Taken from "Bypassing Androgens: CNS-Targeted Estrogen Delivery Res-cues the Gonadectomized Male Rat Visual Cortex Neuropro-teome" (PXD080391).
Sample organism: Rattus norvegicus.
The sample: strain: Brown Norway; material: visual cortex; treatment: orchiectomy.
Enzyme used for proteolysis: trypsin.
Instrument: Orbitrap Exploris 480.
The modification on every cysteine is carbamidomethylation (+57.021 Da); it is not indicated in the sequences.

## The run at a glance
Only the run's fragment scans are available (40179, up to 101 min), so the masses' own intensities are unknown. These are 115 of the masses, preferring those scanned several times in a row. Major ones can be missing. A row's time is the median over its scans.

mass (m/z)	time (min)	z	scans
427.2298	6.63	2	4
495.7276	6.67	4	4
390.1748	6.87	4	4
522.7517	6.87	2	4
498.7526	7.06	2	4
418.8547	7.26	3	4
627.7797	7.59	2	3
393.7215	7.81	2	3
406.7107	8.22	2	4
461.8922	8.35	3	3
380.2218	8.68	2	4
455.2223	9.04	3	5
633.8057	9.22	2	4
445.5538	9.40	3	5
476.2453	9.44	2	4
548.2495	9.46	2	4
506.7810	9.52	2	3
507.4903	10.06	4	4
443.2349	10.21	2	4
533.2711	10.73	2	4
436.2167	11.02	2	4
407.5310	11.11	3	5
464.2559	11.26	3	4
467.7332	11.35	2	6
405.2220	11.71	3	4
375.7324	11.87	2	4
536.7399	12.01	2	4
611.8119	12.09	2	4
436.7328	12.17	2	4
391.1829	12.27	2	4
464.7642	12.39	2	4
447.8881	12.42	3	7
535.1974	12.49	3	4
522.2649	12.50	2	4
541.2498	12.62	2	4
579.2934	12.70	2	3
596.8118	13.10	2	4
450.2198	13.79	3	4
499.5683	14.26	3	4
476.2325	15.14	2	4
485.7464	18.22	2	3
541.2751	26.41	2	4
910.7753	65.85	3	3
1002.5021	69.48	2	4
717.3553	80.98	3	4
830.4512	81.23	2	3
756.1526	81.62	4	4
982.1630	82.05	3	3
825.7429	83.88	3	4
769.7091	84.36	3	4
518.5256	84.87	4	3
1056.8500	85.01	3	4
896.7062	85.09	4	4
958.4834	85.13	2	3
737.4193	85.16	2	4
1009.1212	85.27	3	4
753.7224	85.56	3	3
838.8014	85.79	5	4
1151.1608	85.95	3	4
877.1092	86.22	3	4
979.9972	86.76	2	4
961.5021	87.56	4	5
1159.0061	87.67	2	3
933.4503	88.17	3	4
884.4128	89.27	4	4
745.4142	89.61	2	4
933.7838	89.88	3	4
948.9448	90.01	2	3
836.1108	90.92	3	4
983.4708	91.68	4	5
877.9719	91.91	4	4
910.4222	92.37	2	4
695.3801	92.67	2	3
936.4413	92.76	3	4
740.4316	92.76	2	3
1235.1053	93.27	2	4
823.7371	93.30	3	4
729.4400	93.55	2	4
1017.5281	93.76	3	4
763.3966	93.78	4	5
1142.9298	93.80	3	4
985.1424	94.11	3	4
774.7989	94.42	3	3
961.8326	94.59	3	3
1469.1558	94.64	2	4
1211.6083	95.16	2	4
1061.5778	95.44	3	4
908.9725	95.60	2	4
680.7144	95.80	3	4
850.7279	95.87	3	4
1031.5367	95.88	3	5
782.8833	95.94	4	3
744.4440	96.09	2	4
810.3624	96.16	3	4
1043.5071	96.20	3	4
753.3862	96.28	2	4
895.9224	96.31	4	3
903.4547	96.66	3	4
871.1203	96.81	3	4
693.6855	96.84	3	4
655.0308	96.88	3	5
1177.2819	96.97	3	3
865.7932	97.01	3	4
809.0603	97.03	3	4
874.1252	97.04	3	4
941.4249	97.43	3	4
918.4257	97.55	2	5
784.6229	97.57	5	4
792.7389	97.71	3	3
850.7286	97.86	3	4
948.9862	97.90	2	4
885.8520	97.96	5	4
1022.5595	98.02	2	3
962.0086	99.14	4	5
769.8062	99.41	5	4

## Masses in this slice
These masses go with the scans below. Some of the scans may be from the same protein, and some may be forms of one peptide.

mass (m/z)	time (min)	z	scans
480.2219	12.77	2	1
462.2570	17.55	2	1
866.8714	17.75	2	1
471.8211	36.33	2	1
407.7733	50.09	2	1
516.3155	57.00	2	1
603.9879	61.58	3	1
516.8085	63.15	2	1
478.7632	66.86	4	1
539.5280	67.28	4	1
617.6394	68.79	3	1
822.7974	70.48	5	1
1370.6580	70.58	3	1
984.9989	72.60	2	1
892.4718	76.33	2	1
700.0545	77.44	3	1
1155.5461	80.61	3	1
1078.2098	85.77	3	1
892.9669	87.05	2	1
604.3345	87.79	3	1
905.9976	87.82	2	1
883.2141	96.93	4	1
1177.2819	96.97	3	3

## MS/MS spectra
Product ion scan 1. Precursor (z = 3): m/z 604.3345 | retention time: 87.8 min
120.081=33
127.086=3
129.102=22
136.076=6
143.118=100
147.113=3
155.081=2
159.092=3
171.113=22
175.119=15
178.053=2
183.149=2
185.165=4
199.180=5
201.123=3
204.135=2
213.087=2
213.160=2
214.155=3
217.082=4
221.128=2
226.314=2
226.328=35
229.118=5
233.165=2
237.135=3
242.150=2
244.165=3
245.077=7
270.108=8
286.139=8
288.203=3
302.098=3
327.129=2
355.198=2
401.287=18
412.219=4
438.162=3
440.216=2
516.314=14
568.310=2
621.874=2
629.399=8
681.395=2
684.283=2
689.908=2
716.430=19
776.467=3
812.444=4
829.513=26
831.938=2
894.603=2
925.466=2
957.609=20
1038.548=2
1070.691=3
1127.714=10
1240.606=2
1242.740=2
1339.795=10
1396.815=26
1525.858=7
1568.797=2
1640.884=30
Peak assignments: 143.118 -> a2, 1640.884 -> y15, 1396.815 -> y13, 829.513 -> y7, 171.113 -> b2, 957.609 -> y8, 716.430 -> y6, 401.287 -> y3, 175.119 -> y1, 516.314 -> y4, 1127.714 -> y10, 1339.795 -> y12, 270.108 -> int GPD, 286.139 -> b3, 1525.858 -> y14, 245.077 -> int DE, 229.118 -> int ID, 217.082 -> int DE-28, 201.123 -> int IS, 1070.691 -> y9, 288.203 -> y2, 127.086 -> int GP-28, 302.098 -> int DEG, 684.283 -> b7, 213.087 -> int PD, 1242.740 -> y11, 155.081 -> int GP, 689.908 -> y13-18^2, 327.129 -> int GPDG, 621.874 -> y11^2
Best candidate: GIDEGPDGLKLISDIIR
Certainty: very likely
Competing matches: GIDEGPDGLKLSIDIIR, long shot
From: Glycerol-3-phosphate dehydrogenase [NAD(+)] (Gpd1l, D3ZAP9)

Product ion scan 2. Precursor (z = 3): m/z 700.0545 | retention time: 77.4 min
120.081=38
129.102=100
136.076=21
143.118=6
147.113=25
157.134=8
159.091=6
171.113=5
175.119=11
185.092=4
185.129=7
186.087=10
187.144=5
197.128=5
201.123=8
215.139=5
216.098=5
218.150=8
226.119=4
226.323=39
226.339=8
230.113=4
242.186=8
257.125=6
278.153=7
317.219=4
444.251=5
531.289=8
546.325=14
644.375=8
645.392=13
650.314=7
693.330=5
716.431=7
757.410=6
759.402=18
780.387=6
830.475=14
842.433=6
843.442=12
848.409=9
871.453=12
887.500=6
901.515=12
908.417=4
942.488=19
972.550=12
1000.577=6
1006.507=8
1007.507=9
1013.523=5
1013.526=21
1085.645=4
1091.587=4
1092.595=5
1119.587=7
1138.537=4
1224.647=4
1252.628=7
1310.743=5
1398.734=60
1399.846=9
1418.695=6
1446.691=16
Peak assignments: 129.102 -> y1-18, 147.113 -> y1, 1013.526 -> b10, 942.488 -> b9, 830.475 -> y8, 546.325 -> y5, 645.392 -> y6, 901.515 -> y9, 972.550 -> y10, 871.453 -> b8, 201.123 -> y2-17, 218.150 -> y2, 716.431 -> y7, 757.410 -> b7, 257.125 -> int ANA, 317.219 -> y3
Best candidate: SKLEDIANAALAANAVTQVAK
Certainty: near certain
From: Sec1 family domain-containing protein 1 (Scfd1, Q62991)

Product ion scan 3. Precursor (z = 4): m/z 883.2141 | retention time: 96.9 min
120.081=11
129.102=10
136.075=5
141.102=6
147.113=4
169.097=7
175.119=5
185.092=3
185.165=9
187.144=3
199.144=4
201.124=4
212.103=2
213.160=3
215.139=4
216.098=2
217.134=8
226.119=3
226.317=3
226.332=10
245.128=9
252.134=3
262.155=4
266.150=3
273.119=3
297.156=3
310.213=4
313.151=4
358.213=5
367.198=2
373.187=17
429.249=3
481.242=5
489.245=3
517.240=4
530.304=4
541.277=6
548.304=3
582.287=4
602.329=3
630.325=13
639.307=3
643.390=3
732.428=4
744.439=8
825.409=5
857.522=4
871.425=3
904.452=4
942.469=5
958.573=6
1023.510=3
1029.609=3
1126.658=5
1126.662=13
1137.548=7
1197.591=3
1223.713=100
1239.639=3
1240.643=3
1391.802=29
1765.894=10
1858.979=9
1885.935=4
Peak assignments: 1223.713 -> y11, 1391.802 -> y13, 373.187 -> int PFQ, 630.325 -> b6, 120.081 -> imm. F, 245.128 -> int PF, 217.134 -> int PF-28, 744.439 -> y6, 169.097 -> int AP, 958.573 -> y8, 541.277 -> int PFQPA, 141.102 -> int AP-28, 175.119 -> y1, 942.469 -> b10, 1126.658 -> y10, 358.213 -> int PFL, 481.242 -> int PSGAPA, 857.522 -> y7, 313.151 -> int TNP, 201.124 -> int VT, 530.304 -> y4, 517.240 -> b5, 215.139 -> int TL, 297.156 -> int QPA, 187.144 -> int TL-28, 643.390 -> y5, 226.119 -> int QP, 871.425 -> b9, 489.245 -> a5, 1029.609 -> y9, 273.119 -> b3, 266.150 -> int PAP, 185.092 -> int PS, 602.329 -> a6, 212.103 -> int NP, 367.198 -> int PPAT, 216.098 -> int TN
Best candidate: ASNPFLPSGAPATGPSVTNPFQPAPPATLTLNQLR
Certainty: very likely
From: Epsin-1 (Epn1, O88339)

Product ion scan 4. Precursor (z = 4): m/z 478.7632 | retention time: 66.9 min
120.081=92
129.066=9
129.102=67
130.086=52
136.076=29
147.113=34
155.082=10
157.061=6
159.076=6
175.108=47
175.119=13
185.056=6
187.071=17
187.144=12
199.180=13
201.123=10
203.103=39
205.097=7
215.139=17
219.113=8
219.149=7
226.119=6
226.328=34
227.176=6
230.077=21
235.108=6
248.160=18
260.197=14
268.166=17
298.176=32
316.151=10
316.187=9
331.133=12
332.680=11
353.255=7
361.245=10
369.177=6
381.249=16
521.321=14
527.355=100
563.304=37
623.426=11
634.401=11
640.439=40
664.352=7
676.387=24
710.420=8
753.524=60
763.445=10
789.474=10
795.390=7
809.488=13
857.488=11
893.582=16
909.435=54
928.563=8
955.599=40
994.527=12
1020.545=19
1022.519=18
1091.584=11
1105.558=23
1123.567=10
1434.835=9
Peak assignments: 129.102 -> y1-18, 909.435 -> b9, 130.086 -> y1-17, 563.304 -> y5, 147.113 -> y1, 676.387 -> y6, 1105.558 -> b11-18, 1022.519 -> b10, 248.160 -> y2, 994.527 -> a10, 332.680 -> b7^2, 316.151 -> int LSD, 1123.567 -> b11, 361.245 -> y3, 789.474 -> y7, 795.390 -> b8, 664.352 -> b7, 226.119 -> b2-17
Best candidate: KNGGLGHMNITLLSDLTK
Certainty: near certain
From: Thioredoxin-dependent peroxide reductase, mitochondrial (Prdx3, Q9Z0V6)

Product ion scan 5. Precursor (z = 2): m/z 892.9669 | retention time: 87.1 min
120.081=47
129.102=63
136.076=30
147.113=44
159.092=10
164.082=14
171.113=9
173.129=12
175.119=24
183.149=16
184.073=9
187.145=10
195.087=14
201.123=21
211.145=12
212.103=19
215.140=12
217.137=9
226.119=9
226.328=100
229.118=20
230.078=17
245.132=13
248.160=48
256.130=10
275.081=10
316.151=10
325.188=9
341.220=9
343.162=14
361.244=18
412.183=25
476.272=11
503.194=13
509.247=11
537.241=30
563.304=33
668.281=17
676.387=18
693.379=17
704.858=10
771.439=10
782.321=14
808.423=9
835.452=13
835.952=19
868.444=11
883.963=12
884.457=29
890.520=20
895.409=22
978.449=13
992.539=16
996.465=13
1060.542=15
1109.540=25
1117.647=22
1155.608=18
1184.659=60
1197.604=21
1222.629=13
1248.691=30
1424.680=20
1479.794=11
Relative to scan 4, this peptide measures about 127.10 Da lighter. The peaks in common include that scan's y1, y2, y3, y5 and y6. Moved by the same mass: that scan's b7 to 537.241 (b6 here), b8 to 668.281 (b7 here), b9 to 782.321 (b8 here), b10 to 895.409 (b9 here), b11 to 996.465 (b10 here).
Peak assignments: 129.102 -> y1-18, 248.160 -> y2, 147.113 -> y1, 563.304 -> y5, 1248.691 -> y11, 537.241 -> b6, 884.457 -> parent-17^2, 1109.540 -> b11, 1117.647 -> y10, 895.409 -> b9, 1424.680 -> b14, 890.520 -> y8, 835.952 -> y16^2 iso1, 361.244 -> y3, 676.387 -> y6, 668.281 -> b7, 693.379 -> y12^2, 230.078 -> b3, 343.162 -> b4, 782.321 -> b8, 835.452 -> y16^2, 978.449 -> b10-18, 996.465 -> b10, 1222.629 -> b12, 883.963 -> parent-18^2, 509.247 -> a6, 476.272 -> y4, 316.151 -> int LSD
Best candidate: N(deam)GGLGHMNITLLSDLTK
Certainty: near certain
From: Thioredoxin-dependent peroxide reductase, mitochondrial (Prdx3, Q9Z0V6)

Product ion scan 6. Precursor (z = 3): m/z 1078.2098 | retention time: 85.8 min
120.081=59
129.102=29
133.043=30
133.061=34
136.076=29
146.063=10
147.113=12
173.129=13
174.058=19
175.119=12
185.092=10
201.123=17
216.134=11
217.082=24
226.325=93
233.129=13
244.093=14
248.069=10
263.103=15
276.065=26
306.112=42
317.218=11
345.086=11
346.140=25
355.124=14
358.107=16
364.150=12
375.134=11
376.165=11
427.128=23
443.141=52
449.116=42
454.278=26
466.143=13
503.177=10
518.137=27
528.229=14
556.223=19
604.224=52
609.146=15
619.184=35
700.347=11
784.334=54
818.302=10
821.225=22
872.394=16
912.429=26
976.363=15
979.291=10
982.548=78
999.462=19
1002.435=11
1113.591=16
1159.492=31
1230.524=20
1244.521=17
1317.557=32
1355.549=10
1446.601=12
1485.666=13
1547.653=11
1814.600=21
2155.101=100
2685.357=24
Peak assignments: 982.548 -> y8, 136.076 -> imm. Y, 2685.357 -> y23, 201.123 -> b2, 1113.591 -> y9, 173.129 -> a2, 175.119 -> y1
Best candidate: TVSPYPAEPYRYPASQQALMPPNLWSLR
Certainty: toss-up
From: Brain-enriched guanylate kinase-associated protein (Begain, O88881), if the peptide is right

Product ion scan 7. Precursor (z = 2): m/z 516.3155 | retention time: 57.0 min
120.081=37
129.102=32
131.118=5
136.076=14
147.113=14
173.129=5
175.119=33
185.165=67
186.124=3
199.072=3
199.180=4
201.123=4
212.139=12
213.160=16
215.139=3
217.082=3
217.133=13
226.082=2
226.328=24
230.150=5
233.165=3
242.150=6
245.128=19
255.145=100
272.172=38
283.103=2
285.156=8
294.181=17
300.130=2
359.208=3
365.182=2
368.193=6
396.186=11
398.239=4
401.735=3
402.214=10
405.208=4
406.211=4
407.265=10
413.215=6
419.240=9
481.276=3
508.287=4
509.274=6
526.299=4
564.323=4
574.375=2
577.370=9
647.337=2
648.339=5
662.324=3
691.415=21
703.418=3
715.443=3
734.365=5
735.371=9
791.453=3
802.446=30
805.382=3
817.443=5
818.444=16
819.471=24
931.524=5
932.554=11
Peak assignments: 185.165 -> a2, 120.081 -> imm. F, 129.102 -> y1-18, 802.446 -> y7-17, 819.471 -> y7, 691.415 -> y6, 294.181 -> y2, 213.160 -> b2, 147.113 -> y1, 932.554 -> y8, 407.265 -> y3, 577.370 -> y5, 285.156 -> int NGL, 413.215 -> int LQNG, 398.239 -> int NGLL, 300.130 -> int QNG
Best candidate: VLQNGLLFK
Certainty: very likely
From: Glycerol-3-phosphate dehydrogenase [NAD(+)] (Gpd1l, D3ZAP9)

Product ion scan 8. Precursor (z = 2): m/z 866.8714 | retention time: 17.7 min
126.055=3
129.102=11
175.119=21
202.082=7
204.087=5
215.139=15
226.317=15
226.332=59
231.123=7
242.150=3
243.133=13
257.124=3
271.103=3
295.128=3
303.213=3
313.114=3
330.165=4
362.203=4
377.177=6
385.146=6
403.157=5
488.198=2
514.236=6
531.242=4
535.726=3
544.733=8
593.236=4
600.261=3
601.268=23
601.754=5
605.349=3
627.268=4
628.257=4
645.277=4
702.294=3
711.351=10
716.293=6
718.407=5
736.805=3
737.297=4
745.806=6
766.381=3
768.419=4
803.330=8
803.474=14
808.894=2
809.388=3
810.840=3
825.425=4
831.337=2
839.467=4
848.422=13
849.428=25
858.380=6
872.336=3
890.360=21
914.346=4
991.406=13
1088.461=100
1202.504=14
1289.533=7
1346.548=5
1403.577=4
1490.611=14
Peak assignments: 1088.461 -> y10, 601.268 -> y5, 890.360 -> y8, 175.119 -> y1, 215.139 -> a2, 1202.504 -> y11, 1490.611 -> y15, 991.406 -> y9, 243.133 -> b2, 803.330 -> y7, 544.733 -> y10^2, 1289.533 -> y12, 202.082 -> int SN, 377.177 -> y3, 514.236 -> y4, 745.806 -> y15^2, 716.293 -> y6, 601.754 -> y11^2, 1346.548 -> y13, 1403.577 -> y14, 737.297 -> y15-17^2, 628.257 -> b7-17, 627.268 -> b7-18, 531.242 -> b6, 593.236 -> y11-17^2, 645.277 -> b7, 330.165 -> b3, 702.294 -> y14^2, 736.805 -> y15-18^2, 535.726 -> y10-18^2, 488.198 -> int PTSSD
Best candidate: LESGGSNPTSSDSHSDR
Certainty: near certain
From: Protein phosphatase 1 regulatory subunit (Ppp1r12b, A6ICC9)

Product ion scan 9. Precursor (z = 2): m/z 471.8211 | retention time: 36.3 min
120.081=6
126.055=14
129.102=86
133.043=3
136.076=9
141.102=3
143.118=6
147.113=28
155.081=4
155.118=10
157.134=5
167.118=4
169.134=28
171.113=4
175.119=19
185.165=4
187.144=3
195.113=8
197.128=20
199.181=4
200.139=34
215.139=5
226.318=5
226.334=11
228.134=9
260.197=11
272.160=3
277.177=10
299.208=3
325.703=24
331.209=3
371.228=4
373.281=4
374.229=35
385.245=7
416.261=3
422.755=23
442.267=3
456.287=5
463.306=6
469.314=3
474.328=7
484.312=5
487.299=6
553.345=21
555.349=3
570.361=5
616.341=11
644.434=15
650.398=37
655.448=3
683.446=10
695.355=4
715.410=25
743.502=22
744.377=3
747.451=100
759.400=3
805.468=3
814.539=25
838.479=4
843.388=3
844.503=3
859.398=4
Peak assignments: 129.102 -> y1-18, 200.139 -> b2, 147.113 -> y1, 814.539 -> y8, 743.502 -> y7, 644.434 -> y6, 260.197 -> y2, 683.446 -> b7, 228.134 -> int AVG, 385.245 -> int GITL, 474.328 -> y4, 463.306 -> parent-17^2, 570.361 -> b6, 373.281 -> y3, 371.228 -> int VGIT, 469.314 -> b5, 272.160 -> int GIT, 299.208 -> b3, 655.448 -> a7
Best candidate: KAVGITLIK
Certainty: near certain
From: Glycerol-3-phosphate dehydrogenase [NAD(+)] (Gpd1l, D3ZAP9)

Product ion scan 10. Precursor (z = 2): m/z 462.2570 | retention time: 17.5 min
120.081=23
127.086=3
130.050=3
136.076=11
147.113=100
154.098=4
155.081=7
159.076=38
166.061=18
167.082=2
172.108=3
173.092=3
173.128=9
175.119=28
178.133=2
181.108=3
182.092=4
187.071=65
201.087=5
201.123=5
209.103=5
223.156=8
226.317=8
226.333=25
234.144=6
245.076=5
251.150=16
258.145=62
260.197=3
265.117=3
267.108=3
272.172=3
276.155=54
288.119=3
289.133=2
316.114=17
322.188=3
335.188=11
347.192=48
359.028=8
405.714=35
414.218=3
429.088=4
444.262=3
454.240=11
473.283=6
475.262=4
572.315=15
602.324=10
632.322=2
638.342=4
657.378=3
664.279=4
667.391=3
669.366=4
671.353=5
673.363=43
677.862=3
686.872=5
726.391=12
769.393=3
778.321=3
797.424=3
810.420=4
Peak assignments: 673.363 -> y6, 405.714 -> y7^2, 175.119 -> y1, 251.150 -> b2, 602.324 -> y5, 223.156 -> a2, 473.283 -> y4, 810.420 -> y7, 322.188 -> b3
Best candidate: IHAENAIR
Certainty: near certain
From: Charged multivesicular body protein 1B2 (Chmp1b2, G3V6A6)
Probable co-eluting peptide: QAGPPQATR/2 at m/z 463.25, with 475.262 -> y4, 572.315 -> y5, 669.366 -> y6, 726.391 -> y7, 797.424 -> y8

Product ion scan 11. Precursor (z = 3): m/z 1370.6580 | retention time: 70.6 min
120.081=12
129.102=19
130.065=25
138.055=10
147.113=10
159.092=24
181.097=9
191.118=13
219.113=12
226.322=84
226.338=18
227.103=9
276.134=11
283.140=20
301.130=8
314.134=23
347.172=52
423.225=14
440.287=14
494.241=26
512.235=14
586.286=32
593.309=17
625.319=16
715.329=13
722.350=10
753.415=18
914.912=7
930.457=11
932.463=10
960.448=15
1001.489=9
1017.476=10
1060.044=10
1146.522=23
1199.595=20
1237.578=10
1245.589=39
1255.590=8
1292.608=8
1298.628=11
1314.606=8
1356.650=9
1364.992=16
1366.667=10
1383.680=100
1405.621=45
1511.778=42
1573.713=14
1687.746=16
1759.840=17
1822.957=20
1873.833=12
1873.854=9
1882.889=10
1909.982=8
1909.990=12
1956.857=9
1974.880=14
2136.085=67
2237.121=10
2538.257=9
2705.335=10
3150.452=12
Peak assignments: 1383.680 -> y12, 2136.085 -> y19, 347.172 -> b3, 1405.621 -> b12, 1511.778 -> y13, 1245.589 -> b11, 586.286 -> y4, 494.241 -> b4, 159.092 -> imm. W, 314.134 -> int PES, 1146.522 -> b10, 283.140 -> int PAN, 1822.957 -> y16, 1199.595 -> y10, 129.102 -> y1-18, 593.309 -> b5, 625.319 -> int PESPTI, 1687.746 -> b15, 1364.992 -> parent-17^3, 960.448 -> b8, 423.225 -> y3, 1573.713 -> b14, 440.287 -> int PTIK, 1974.880 -> b17, 512.235 -> int PESPT, 191.118 -> a2, 715.329 -> y5, 219.113 -> b2, 120.081 -> imm. F, 1873.833 -> b16, 1909.990 -> y17, 930.457 -> y7, 276.134 -> int FQ, 2237.121 -> y20, 722.350 -> b6, 1017.476 -> b9, 2705.335 -> y24, 932.463 -> a8, 147.113 -> y1, 1001.489 -> y8, 227.103 -> int PE, 1956.857 -> b17-18, 301.130 -> int NW
Best candidate: AFQFVETHGEVCPANWTPESPTIKPSPTASKEYFEK
Certainty: near certain
From: Thioredoxin-dependent peroxide reductase, mitochondrial (Prdx3, Q9Z0V6)

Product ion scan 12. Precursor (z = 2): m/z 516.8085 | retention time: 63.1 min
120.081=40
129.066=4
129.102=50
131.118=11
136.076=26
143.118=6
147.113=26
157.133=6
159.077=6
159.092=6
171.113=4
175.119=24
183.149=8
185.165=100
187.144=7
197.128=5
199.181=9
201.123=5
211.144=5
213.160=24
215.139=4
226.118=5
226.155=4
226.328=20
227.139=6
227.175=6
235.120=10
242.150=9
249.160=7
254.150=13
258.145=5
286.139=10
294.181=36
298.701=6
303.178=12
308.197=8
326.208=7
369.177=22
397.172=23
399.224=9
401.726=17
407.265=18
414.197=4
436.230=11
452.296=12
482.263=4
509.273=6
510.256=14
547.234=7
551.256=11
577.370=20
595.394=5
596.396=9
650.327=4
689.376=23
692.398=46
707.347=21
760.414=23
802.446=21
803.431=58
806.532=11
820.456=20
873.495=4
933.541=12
Peak assignments: 185.165 -> a2, 803.431 -> y7-17, 129.102 -> y1-18, 692.398 -> y6, 120.081 -> imm. F, 294.181 -> y2, 147.113 -> y1, 213.160 -> b2, 820.456 -> y7, 577.370 -> y5, 407.265 -> y3, 933.541 -> y8, 286.139 -> int N(deam)GL, 242.150 -> int LQ, 399.224 -> int N(deam)GLL, 199.181 -> int LL-28, 227.175 -> int LL, 143.118 -> int GL-28, 414.197 -> int LQN(deam)G, 171.113 -> int GL
Best candidate: VLQN(deam)GLLFK
Certainty: toss-up
Competing matches: VIQN(deam)GILFK, toss-up
From: Glycerol-3-phosphate dehydrogenase [NAD(+)] (Gpd1l, D3ZAP9)

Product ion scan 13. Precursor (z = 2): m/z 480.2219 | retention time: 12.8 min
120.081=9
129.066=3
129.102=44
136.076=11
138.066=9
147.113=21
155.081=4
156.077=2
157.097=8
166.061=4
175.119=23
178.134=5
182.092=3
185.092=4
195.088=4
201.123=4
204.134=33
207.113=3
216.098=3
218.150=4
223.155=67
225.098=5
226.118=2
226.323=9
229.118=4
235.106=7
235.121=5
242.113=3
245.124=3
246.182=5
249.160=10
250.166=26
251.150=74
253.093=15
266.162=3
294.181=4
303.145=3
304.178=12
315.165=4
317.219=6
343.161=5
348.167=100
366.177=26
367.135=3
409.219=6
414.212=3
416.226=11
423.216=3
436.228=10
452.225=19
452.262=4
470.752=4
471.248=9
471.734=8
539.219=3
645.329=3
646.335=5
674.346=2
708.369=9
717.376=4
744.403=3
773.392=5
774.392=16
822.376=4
Peak assignments: 175.119 -> y1, 120.081 -> imm. F, 822.376 -> y7, 195.088 -> b2, 414.212 -> y3-18
Best candidate: HGGFEQER
Certainty: toss-up
Competing matches: HSAAQM(ox)NGK, long shot
From: Gasdermin E (Gsdme, F1MAG0), if the peptide is right
Probable co-eluting peptide: SPGATQSGPR/2 at m/z 479.24, with 185.092 -> b2, 242.113 -> b3, 416.226 -> y4, 645.329 -> y6, 773.392 -> y8

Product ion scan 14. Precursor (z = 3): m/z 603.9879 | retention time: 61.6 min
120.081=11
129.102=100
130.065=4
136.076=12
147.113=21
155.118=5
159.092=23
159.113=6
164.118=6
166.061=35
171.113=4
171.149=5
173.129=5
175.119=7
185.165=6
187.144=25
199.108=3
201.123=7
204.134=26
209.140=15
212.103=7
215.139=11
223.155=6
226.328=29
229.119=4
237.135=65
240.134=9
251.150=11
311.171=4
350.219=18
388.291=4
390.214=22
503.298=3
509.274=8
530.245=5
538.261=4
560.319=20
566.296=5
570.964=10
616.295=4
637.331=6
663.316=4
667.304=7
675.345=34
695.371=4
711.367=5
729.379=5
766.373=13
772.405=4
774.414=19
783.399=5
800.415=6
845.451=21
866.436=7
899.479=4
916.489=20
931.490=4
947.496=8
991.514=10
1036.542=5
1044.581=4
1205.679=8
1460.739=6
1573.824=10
Peak assignments: 675.345 -> b7, 774.414 -> b8, 570.964 -> y16^3, 175.119 -> y1, 201.123 -> b2, 711.367 -> b14^2, 1036.542 -> y9, 173.129 -> a2
Best candidate: VTKSMAGVVKSM(ox)DATLR
Certainty: long shot
From: Charged multivesicular body protein 1B2 (Chmp1b2, G3V6A6), if the peptide is right

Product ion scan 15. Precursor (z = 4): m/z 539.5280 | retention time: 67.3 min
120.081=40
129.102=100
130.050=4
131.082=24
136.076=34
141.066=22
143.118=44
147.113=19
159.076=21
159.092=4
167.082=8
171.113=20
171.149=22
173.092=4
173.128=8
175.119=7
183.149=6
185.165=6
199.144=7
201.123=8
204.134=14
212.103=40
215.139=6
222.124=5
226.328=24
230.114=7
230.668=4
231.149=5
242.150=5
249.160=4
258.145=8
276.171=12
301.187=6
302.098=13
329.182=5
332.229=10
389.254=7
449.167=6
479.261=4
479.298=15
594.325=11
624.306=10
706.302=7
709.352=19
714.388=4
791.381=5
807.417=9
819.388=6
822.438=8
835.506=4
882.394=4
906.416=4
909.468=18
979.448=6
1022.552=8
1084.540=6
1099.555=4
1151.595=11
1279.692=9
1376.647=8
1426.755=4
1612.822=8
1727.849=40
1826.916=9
Peak assignments: 129.102 -> y1-18, 143.118 -> int AV-28, 1727.849 -> y15, 120.081 -> imm. F, 212.103 -> b3-18, 131.082 -> a2, 171.149 -> int VV-28, 141.066 -> b2-18, 159.076 -> b2, 171.113 -> int AV, 709.352 -> y6, 147.113 -> y1, 909.468 -> y8, 479.298 -> y4, 204.134 -> y2, 302.098 -> int N(deam)GE, 276.171 -> int FK, 594.325 -> y5, 1151.595 -> y10, 332.229 -> y3, 1826.916 -> y16, 1279.692 -> y11, 201.123 -> int LS, 1022.552 -> y9, 258.145 -> int KE, 822.438 -> y7, 173.128 -> int LS-28, 1612.822 -> y14, 199.144 -> int VV, 230.114 -> b3, 301.187 -> a4, 449.167 -> int N(deam)GEF, 329.182 -> b4, 173.092 -> int TA, 1426.755 -> y12
Best candidate: GTAVVN(deam)GEFKELSLDDFKGK
Certainty: very likely
From: Thioredoxin-dependent peroxide reductase, mitochondrial (Prdx3, Q9Z0V6)

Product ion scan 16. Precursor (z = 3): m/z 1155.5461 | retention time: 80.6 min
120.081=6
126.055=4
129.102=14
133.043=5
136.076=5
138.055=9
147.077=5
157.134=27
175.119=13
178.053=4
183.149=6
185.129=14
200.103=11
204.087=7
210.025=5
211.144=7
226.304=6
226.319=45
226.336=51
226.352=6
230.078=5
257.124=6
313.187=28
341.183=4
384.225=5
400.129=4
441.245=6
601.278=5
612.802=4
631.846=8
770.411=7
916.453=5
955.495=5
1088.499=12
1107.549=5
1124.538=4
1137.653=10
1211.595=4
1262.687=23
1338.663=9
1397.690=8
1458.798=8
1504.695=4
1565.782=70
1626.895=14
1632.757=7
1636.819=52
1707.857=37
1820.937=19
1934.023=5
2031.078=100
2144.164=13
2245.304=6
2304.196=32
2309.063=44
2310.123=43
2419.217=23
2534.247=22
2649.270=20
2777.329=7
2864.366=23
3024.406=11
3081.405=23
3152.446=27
Peak assignments: 2031.078 -> y20, 1565.782 -> y15, 1636.819 -> y16, 1707.857 -> y17, 2304.196 -> y22, 313.187 -> b3, 3152.446 -> y30, 157.134 -> a2, 2419.217 -> y23, 3081.405 -> y29, 2864.366 -> y27, 2534.247 -> y24, 2649.270 -> y25, 1820.937 -> y18, 185.129 -> b2, 2144.164 -> y21, 175.119 -> y1, 200.103 -> int QA, 3024.406 -> y28, 1397.690 -> y13, 211.144 -> int LP, 2777.329 -> y26, 441.245 -> b5, 183.149 -> int LP-28, 120.081 -> imm. F, 257.124 -> int QAG, 384.225 -> b4, 1934.023 -> y19, 133.043 -> imm. C(cam), 601.278 -> b6, 1211.595 -> y11
Best candidate: AIQAGCSQDDDCLPLLAAPASVSGRPGSSFNFR
Certainty: near certain
From: Disks large-associated protein 3 (Dlgap3, P97838)

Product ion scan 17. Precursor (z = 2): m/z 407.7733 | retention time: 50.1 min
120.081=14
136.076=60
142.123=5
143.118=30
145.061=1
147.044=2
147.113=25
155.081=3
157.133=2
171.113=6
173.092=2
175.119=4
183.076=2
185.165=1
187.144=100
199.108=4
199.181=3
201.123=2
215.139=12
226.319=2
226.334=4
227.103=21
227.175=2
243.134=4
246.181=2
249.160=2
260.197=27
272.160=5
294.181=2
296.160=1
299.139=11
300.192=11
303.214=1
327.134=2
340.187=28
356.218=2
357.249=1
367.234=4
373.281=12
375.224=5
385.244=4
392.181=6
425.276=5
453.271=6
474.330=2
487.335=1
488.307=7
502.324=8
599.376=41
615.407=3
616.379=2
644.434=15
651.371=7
Compared with scan 9, the neutral mass is about 128.10 Da lighter. The peaks in common include that scan's y1, y2, y3, y4 and y6. Shifted by that mass: scan 9's b3 to 171.113 (b2 here).
Peak assignments: 143.118 -> a2, 260.197 -> y2, 147.113 -> y1, 644.434 -> y6, 373.281 -> y3, 171.113 -> b2, 272.160 -> int GIT, 385.244 -> int GITL, 474.330 -> y4
Best candidate: AVGITLIK
Certainty: near certain
From: Glycerol-3-phosphate dehydrogenase [NAD(+)] (Gpd1l, D3ZAP9)

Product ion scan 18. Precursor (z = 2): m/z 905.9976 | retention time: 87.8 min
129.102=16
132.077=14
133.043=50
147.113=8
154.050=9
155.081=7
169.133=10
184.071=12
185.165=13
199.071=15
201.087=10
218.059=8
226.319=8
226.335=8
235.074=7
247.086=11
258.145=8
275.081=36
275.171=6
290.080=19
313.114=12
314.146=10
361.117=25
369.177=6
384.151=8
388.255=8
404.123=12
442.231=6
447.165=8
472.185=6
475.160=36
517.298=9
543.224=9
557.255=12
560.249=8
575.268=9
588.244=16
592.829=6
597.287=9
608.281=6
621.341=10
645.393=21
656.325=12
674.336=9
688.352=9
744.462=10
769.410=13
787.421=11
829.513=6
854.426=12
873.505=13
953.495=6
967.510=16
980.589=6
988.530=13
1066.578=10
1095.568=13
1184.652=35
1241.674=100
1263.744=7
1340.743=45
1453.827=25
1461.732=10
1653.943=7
Peak assignments: 1095.568 -> b11, 258.145 -> a3, 829.513 -> y7
Best candidate: GIDEGPDGLKLISDIIR
Certainty: toss-up
From: Glycerol-3-phosphate dehydrogenase [NAD(+)] (Gpd1l, D3ZAP9), if the peptide is right
Probable co-eluting peptide: GGCEAIVDTGTSLLVGPVDEVKELQK/3 at m/z 905.47, with 147.113 -> y1, 275.081 -> b3, 275.171 -> y2, 388.255 -> y3, 404.123 -> b4, 475.160 -> b5, 517.298 -> y4, 588.244 -> b6, 645.393 -> y5, 744.462 -> y6, 873.505 -> y7, 988.530 -> y8, 1184.652 -> y10, 1241.674 -> y11, 1340.743 -> y12, 1453.827 -> y13, 1653.943 -> y15

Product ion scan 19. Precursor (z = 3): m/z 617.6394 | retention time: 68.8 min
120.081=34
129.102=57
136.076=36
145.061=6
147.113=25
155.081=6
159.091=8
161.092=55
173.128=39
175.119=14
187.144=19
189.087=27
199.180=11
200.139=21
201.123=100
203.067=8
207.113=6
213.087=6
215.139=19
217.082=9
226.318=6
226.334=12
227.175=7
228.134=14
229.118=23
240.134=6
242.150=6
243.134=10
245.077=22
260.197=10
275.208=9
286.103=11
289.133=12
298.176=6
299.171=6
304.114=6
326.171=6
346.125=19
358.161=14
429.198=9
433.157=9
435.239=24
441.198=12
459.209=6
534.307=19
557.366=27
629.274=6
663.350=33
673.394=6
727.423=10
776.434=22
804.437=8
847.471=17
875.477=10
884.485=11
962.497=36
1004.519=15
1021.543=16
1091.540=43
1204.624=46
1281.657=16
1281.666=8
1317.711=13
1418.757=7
Peak assignments: 129.102 -> y1-18, 161.092 -> a2, 1204.624 -> y10, 1091.540 -> y9, 962.497 -> y8, 663.350 -> y5, 189.087 -> b2, 147.113 -> y1, 435.239 -> y3, 776.434 -> y6, 346.125 -> int DET, 534.307 -> y4, 847.471 -> y7, 358.161 -> int LED, 1317.711 -> y11, 286.103 -> b3-18, 433.157 -> b4, 275.208 -> y2, 429.198 -> int LEDA, 1418.757 -> y12, 304.114 -> b3, 629.274 -> b6-18, 459.209 -> int DETL
Best candidate: TSDETLLEDAIEVCKK
Certainty: near certain
From: Ubiquitin carboxyl-terminal hydrolase isozyme L3 (Uchl3, Q91Y78)

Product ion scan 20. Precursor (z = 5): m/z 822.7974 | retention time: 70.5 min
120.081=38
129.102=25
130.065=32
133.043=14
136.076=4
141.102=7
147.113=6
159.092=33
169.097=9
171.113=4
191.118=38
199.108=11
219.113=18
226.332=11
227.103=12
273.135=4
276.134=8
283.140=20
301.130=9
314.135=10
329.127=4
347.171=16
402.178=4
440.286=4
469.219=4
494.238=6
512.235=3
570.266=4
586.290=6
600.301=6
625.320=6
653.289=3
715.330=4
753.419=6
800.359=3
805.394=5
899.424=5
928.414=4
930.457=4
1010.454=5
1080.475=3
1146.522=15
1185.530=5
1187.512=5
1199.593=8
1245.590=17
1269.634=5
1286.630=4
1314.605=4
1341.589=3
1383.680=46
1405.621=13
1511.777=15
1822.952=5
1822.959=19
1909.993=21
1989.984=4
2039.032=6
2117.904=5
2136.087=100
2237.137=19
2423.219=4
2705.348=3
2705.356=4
Same neutral mass as scan 11, in a different charge state and at about the same time. The peaks in common include that scan's y10, y12, y13, y16, y17, y19, y20 and y24.
Peak assignments: 2136.087 -> y19, 1383.680 -> y12, 191.118 -> a2, 120.081 -> imm. F, 159.092 -> imm. W, 129.102 -> y1-18, 1909.993 -> y17, 283.140 -> int PAN, 2237.137 -> y20, 1822.959 -> y16, 219.113 -> b2, 1245.590 -> b11, 347.171 -> b3, 1511.777 -> y13, 1146.522 -> b10, 133.043 -> imm. C(cam), 1405.621 -> b12, 227.103 -> int PE, 199.108 -> int TP, 314.135 -> int PES, 301.130 -> int NW, 169.097 -> int PA, 276.134 -> int FQ, 1199.593 -> y10, 141.102 -> int PA-28, 2039.032 -> y18, 625.320 -> int PESPTI, 147.113 -> y1, 494.238 -> b4, 600.301 -> y10^2, 586.290 -> y4, 805.394 -> b7-18, 930.457 -> y7, 136.076 -> imm. Y, 440.286 -> int PTIK, 273.135 -> int NW-28, 1286.630 -> y11, 329.127 -> int CPA, 570.266 -> int PANWT, 171.113 -> int TP-28, 469.219 -> int PANW, 402.178 -> int NWT, 715.330 -> y5, 2423.219 -> y21, 928.414 -> b16-18^2, 512.235 -> int PESPT, 2705.348 -> y24
Best candidate: AFQFVETHGEVCPANWTPESPTIKPSPTASKEYFEK
Certainty: near certain
From: Thioredoxin-dependent peroxide reductase, mitochondrial (Prdx3, Q9Z0V6)

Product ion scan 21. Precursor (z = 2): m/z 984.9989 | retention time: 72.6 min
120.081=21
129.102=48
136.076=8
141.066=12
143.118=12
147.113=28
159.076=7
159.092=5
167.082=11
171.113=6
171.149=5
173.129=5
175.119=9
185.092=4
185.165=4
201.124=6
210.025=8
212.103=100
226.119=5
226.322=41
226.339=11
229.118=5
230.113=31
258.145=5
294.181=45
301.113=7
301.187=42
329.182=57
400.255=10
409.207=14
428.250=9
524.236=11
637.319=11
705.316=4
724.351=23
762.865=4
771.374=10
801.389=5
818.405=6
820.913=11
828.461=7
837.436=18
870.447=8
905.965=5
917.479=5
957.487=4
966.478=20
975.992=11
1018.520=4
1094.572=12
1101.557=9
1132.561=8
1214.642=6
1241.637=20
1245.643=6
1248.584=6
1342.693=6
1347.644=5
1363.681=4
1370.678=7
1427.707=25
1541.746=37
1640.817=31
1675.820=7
Compared with scan 15, the neutral mass is about 186.10 Da lighter. Shared peaks include that scan's b2, b3, b4 and y1. Moved by the same mass: scan 15's y15 to 1541.746 (y13 here), y16 to 1640.817 (y14 here).
Peak assignments: 212.103 -> b3-18, 329.182 -> b4, 129.102 -> y1-18, 294.181 -> y2, 301.187 -> a4, 1541.746 -> y13, 230.113 -> b3, 1640.817 -> y14, 147.113 -> y1, 1427.707 -> y12, 724.351 -> y6, 120.081 -> imm. F, 1241.637 -> y10, 966.478 -> y8, 837.436 -> y7, 409.207 -> y3, 1094.572 -> y9, 141.066 -> b2-18, 143.118 -> int AV-28, 524.236 -> y4, 637.319 -> y5, 975.992 -> parent-18^2, 820.913 -> y14^2, 771.374 -> y13^2, 400.255 -> a5, 428.250 -> b5, 870.447 -> y15^2, 1132.561 -> b11, 1675.820 -> b16, 1370.678 -> y11, 301.113 -> int NGE, 159.076 -> b2, 201.124 -> int LS, 1245.643 -> b12, 171.113 -> int AV, 258.145 -> int KE, 173.129 -> int LS-28, 229.118 -> int LD, 905.965 -> y16^2, 762.865 -> y13-17^2
Best candidate: GTAVVNGEFKELSLDDFK
Certainty: near certain
From: Thioredoxin-dependent peroxide reductase, mitochondrial (Prdx3, Q9Z0V6)

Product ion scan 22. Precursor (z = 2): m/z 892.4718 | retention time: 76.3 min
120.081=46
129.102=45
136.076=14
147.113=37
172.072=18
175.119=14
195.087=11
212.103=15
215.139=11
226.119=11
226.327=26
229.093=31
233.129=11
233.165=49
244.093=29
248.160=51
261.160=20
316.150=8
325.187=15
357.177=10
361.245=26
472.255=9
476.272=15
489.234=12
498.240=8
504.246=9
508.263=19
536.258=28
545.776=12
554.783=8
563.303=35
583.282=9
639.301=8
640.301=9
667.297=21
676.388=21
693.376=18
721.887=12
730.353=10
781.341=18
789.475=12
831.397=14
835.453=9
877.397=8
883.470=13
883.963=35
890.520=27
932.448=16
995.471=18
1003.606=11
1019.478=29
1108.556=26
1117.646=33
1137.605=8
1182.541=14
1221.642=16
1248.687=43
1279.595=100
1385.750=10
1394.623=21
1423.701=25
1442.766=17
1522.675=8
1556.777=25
Against scan 5, this peptide measures about 0.99 Da lighter. Recurring here: that scan's y4, y5, y6, y8, y10, y11, y12^2 and y16^2. Shifted by that mass: that scan's b3 to 229.093, b6 to 536.258, b7 to 667.297, b8 to 781.341, b10 to 995.471.
Peak assignments: 248.160 -> y2, 129.102 -> y1-18, 1248.687 -> y11, 147.113 -> y1, 883.963 -> parent-17^2, 563.303 -> y5, 1117.646 -> y10, 229.093 -> b3, 536.258 -> b6, 890.520 -> y8, 361.245 -> y3, 1108.556 -> b11, 1423.701 -> b14, 676.388 -> y6, 667.297 -> b7, 508.263 -> a6, 172.072 -> b2, 693.376 -> y12^2, 781.341 -> b8, 995.471 -> b10, 1442.766 -> y13, 1221.642 -> b12, 476.272 -> y4, 883.470 -> parent-18^2, 545.776 -> b11-18^2, 721.887 -> y13^2, 789.475 -> y7, 489.234 -> b10-18^2, 195.087 -> int GH, 215.139 -> int IT, 1003.606 -> y9, 1385.750 -> y12, 835.453 -> y16^2, 877.397 -> b9-17, 554.783 -> b11^2, 498.240 -> b10^2, 316.150 -> int LSD, 639.301 -> a7
Best candidate: NGGLGHMNITLLSDLTK
Certainty: near certain
From: Thioredoxin-dependent peroxide reductase, mitochondrial (Prdx3, Q9Z0V6)

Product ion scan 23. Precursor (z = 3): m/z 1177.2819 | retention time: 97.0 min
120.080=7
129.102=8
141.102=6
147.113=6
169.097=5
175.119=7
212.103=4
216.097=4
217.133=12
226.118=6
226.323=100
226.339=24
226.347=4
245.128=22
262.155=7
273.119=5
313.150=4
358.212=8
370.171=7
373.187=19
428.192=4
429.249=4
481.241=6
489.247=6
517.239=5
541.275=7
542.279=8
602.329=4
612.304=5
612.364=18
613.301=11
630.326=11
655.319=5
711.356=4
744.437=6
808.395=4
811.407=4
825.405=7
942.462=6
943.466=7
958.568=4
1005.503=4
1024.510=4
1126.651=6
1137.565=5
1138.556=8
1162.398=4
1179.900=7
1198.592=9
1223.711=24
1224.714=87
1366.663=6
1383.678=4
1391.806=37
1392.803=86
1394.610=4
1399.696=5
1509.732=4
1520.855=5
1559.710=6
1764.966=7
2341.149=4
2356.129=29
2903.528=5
The same neutral mass as scan 3, in a different charge state and at about the same time. Recurring here: scan 3's b6, b10, y1, y6, y8, y10, y11 and y13.
Peak assignments: 1391.806 -> y13, 1223.711 -> y11, 245.128 -> a3, 373.187 -> int PFQ, 612.364 -> y11^2, 613.301 -> b6-17, 630.326 -> b6, 358.212 -> int PFL, 370.171 -> b4, 175.119 -> y1, 541.275 -> int PFQPA, 120.080 -> imm. F, 943.466 -> b10 iso1, 1126.651 -> y10, 226.118 -> int GAP, 942.462 -> b10, 481.241 -> int PSGAPA, 489.247 -> a5, 744.437 -> y6, 273.119 -> b3, 517.239 -> b5, 313.150 -> int TNP, 958.568 -> y8, 216.097 -> int SGA, 602.329 -> a6
Best candidate: ASNPFLPSGAPATGPSVTNPFQPAPPATLTLNQLR
Certainty: very likely
From: Epsin-1 (Epn1, O88339)

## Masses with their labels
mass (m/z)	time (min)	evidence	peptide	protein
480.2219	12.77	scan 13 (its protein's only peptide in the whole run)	HGGFEQER (uncertain)	Gsdme, if the peptide is right (rests on one peptide)
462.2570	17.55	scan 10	IHAENAIR	Chmp1b2
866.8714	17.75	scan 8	LESGGSNPTSSDSHSDR	Ppp1r12b
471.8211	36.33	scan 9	KAVGITLIK	Gpd1l
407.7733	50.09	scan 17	AVGITLIK	Gpd1l
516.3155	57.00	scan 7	VLQNGLLFK	Gpd1l
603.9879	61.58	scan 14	VTKSMAGVVKSM(ox)DATLR (only a guess)	Chmp1b2, if the peptide is right
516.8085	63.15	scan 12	VLQN(deam)GLLFK (I or L uncertain)	Gpd1l
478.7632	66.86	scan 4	KNGGLGHMNITLLSDLTK	Prdx3
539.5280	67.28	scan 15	GTAVVN(deam)GEFKELSLDDFKGK	Prdx3
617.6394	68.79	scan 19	TSDETLLEDAIEVCKK	Uchl3
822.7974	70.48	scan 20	AFQFVETHGEVCPANWTPESPTIKPSPTASKEYFEK	Prdx3
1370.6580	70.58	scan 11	AFQFVETHGEVCPANWTPESPTIKPSPTASKEYFEK	Prdx3
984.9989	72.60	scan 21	GTAVVNGEFKELSLDDFK	Prdx3
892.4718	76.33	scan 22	NGGLGHMNITLLSDLTK	Prdx3
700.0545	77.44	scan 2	SKLEDIANAALAANAVTQVAK	Scfd1
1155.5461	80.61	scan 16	AIQAGCSQDDDCLPLLAAPASVSGRPGSSFNFR	Dlgap3
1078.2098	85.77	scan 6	TVSPYPAEPYRYPASQQALMPPNLWSLR (uncertain)	Begain, if the peptide is right
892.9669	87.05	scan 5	N(deam)GGLGHMNITLLSDLTK	Prdx3
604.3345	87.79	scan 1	GIDEGPDGLKLISDIIR	Gpd1l
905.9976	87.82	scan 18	GIDEGPDGLKLISDIIR (uncertain)	Gpd1l, if the peptide is right
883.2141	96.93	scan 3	ASNPFLPSGAPATGPSVTNPFQPAPPATLTLNQLR	Epn1
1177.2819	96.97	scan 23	ASNPFLPSGAPATGPSVTNPFQPAPPATLTLNQLR	Epn1

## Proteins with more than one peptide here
- Scans 1, 7, 9, 12 and 17: 4 peptides of Glycerol-3-phosphate dehydrogenase [NAD(+)] (Gpd1l, D3ZAP9). These scans cover residues 114-139 and 172-180 of its 351 residues. Scan 18 may belong here too.
- Scans 4, 5, 11, 15, 20, 21 and 22: 5 peptides of Thioredoxin-dependent peroxide reductase, mitochondrial (Prdx3, Q9Z0V6). These scans cover residues 75-94, 150-167 and 219-254 of its 257 residues.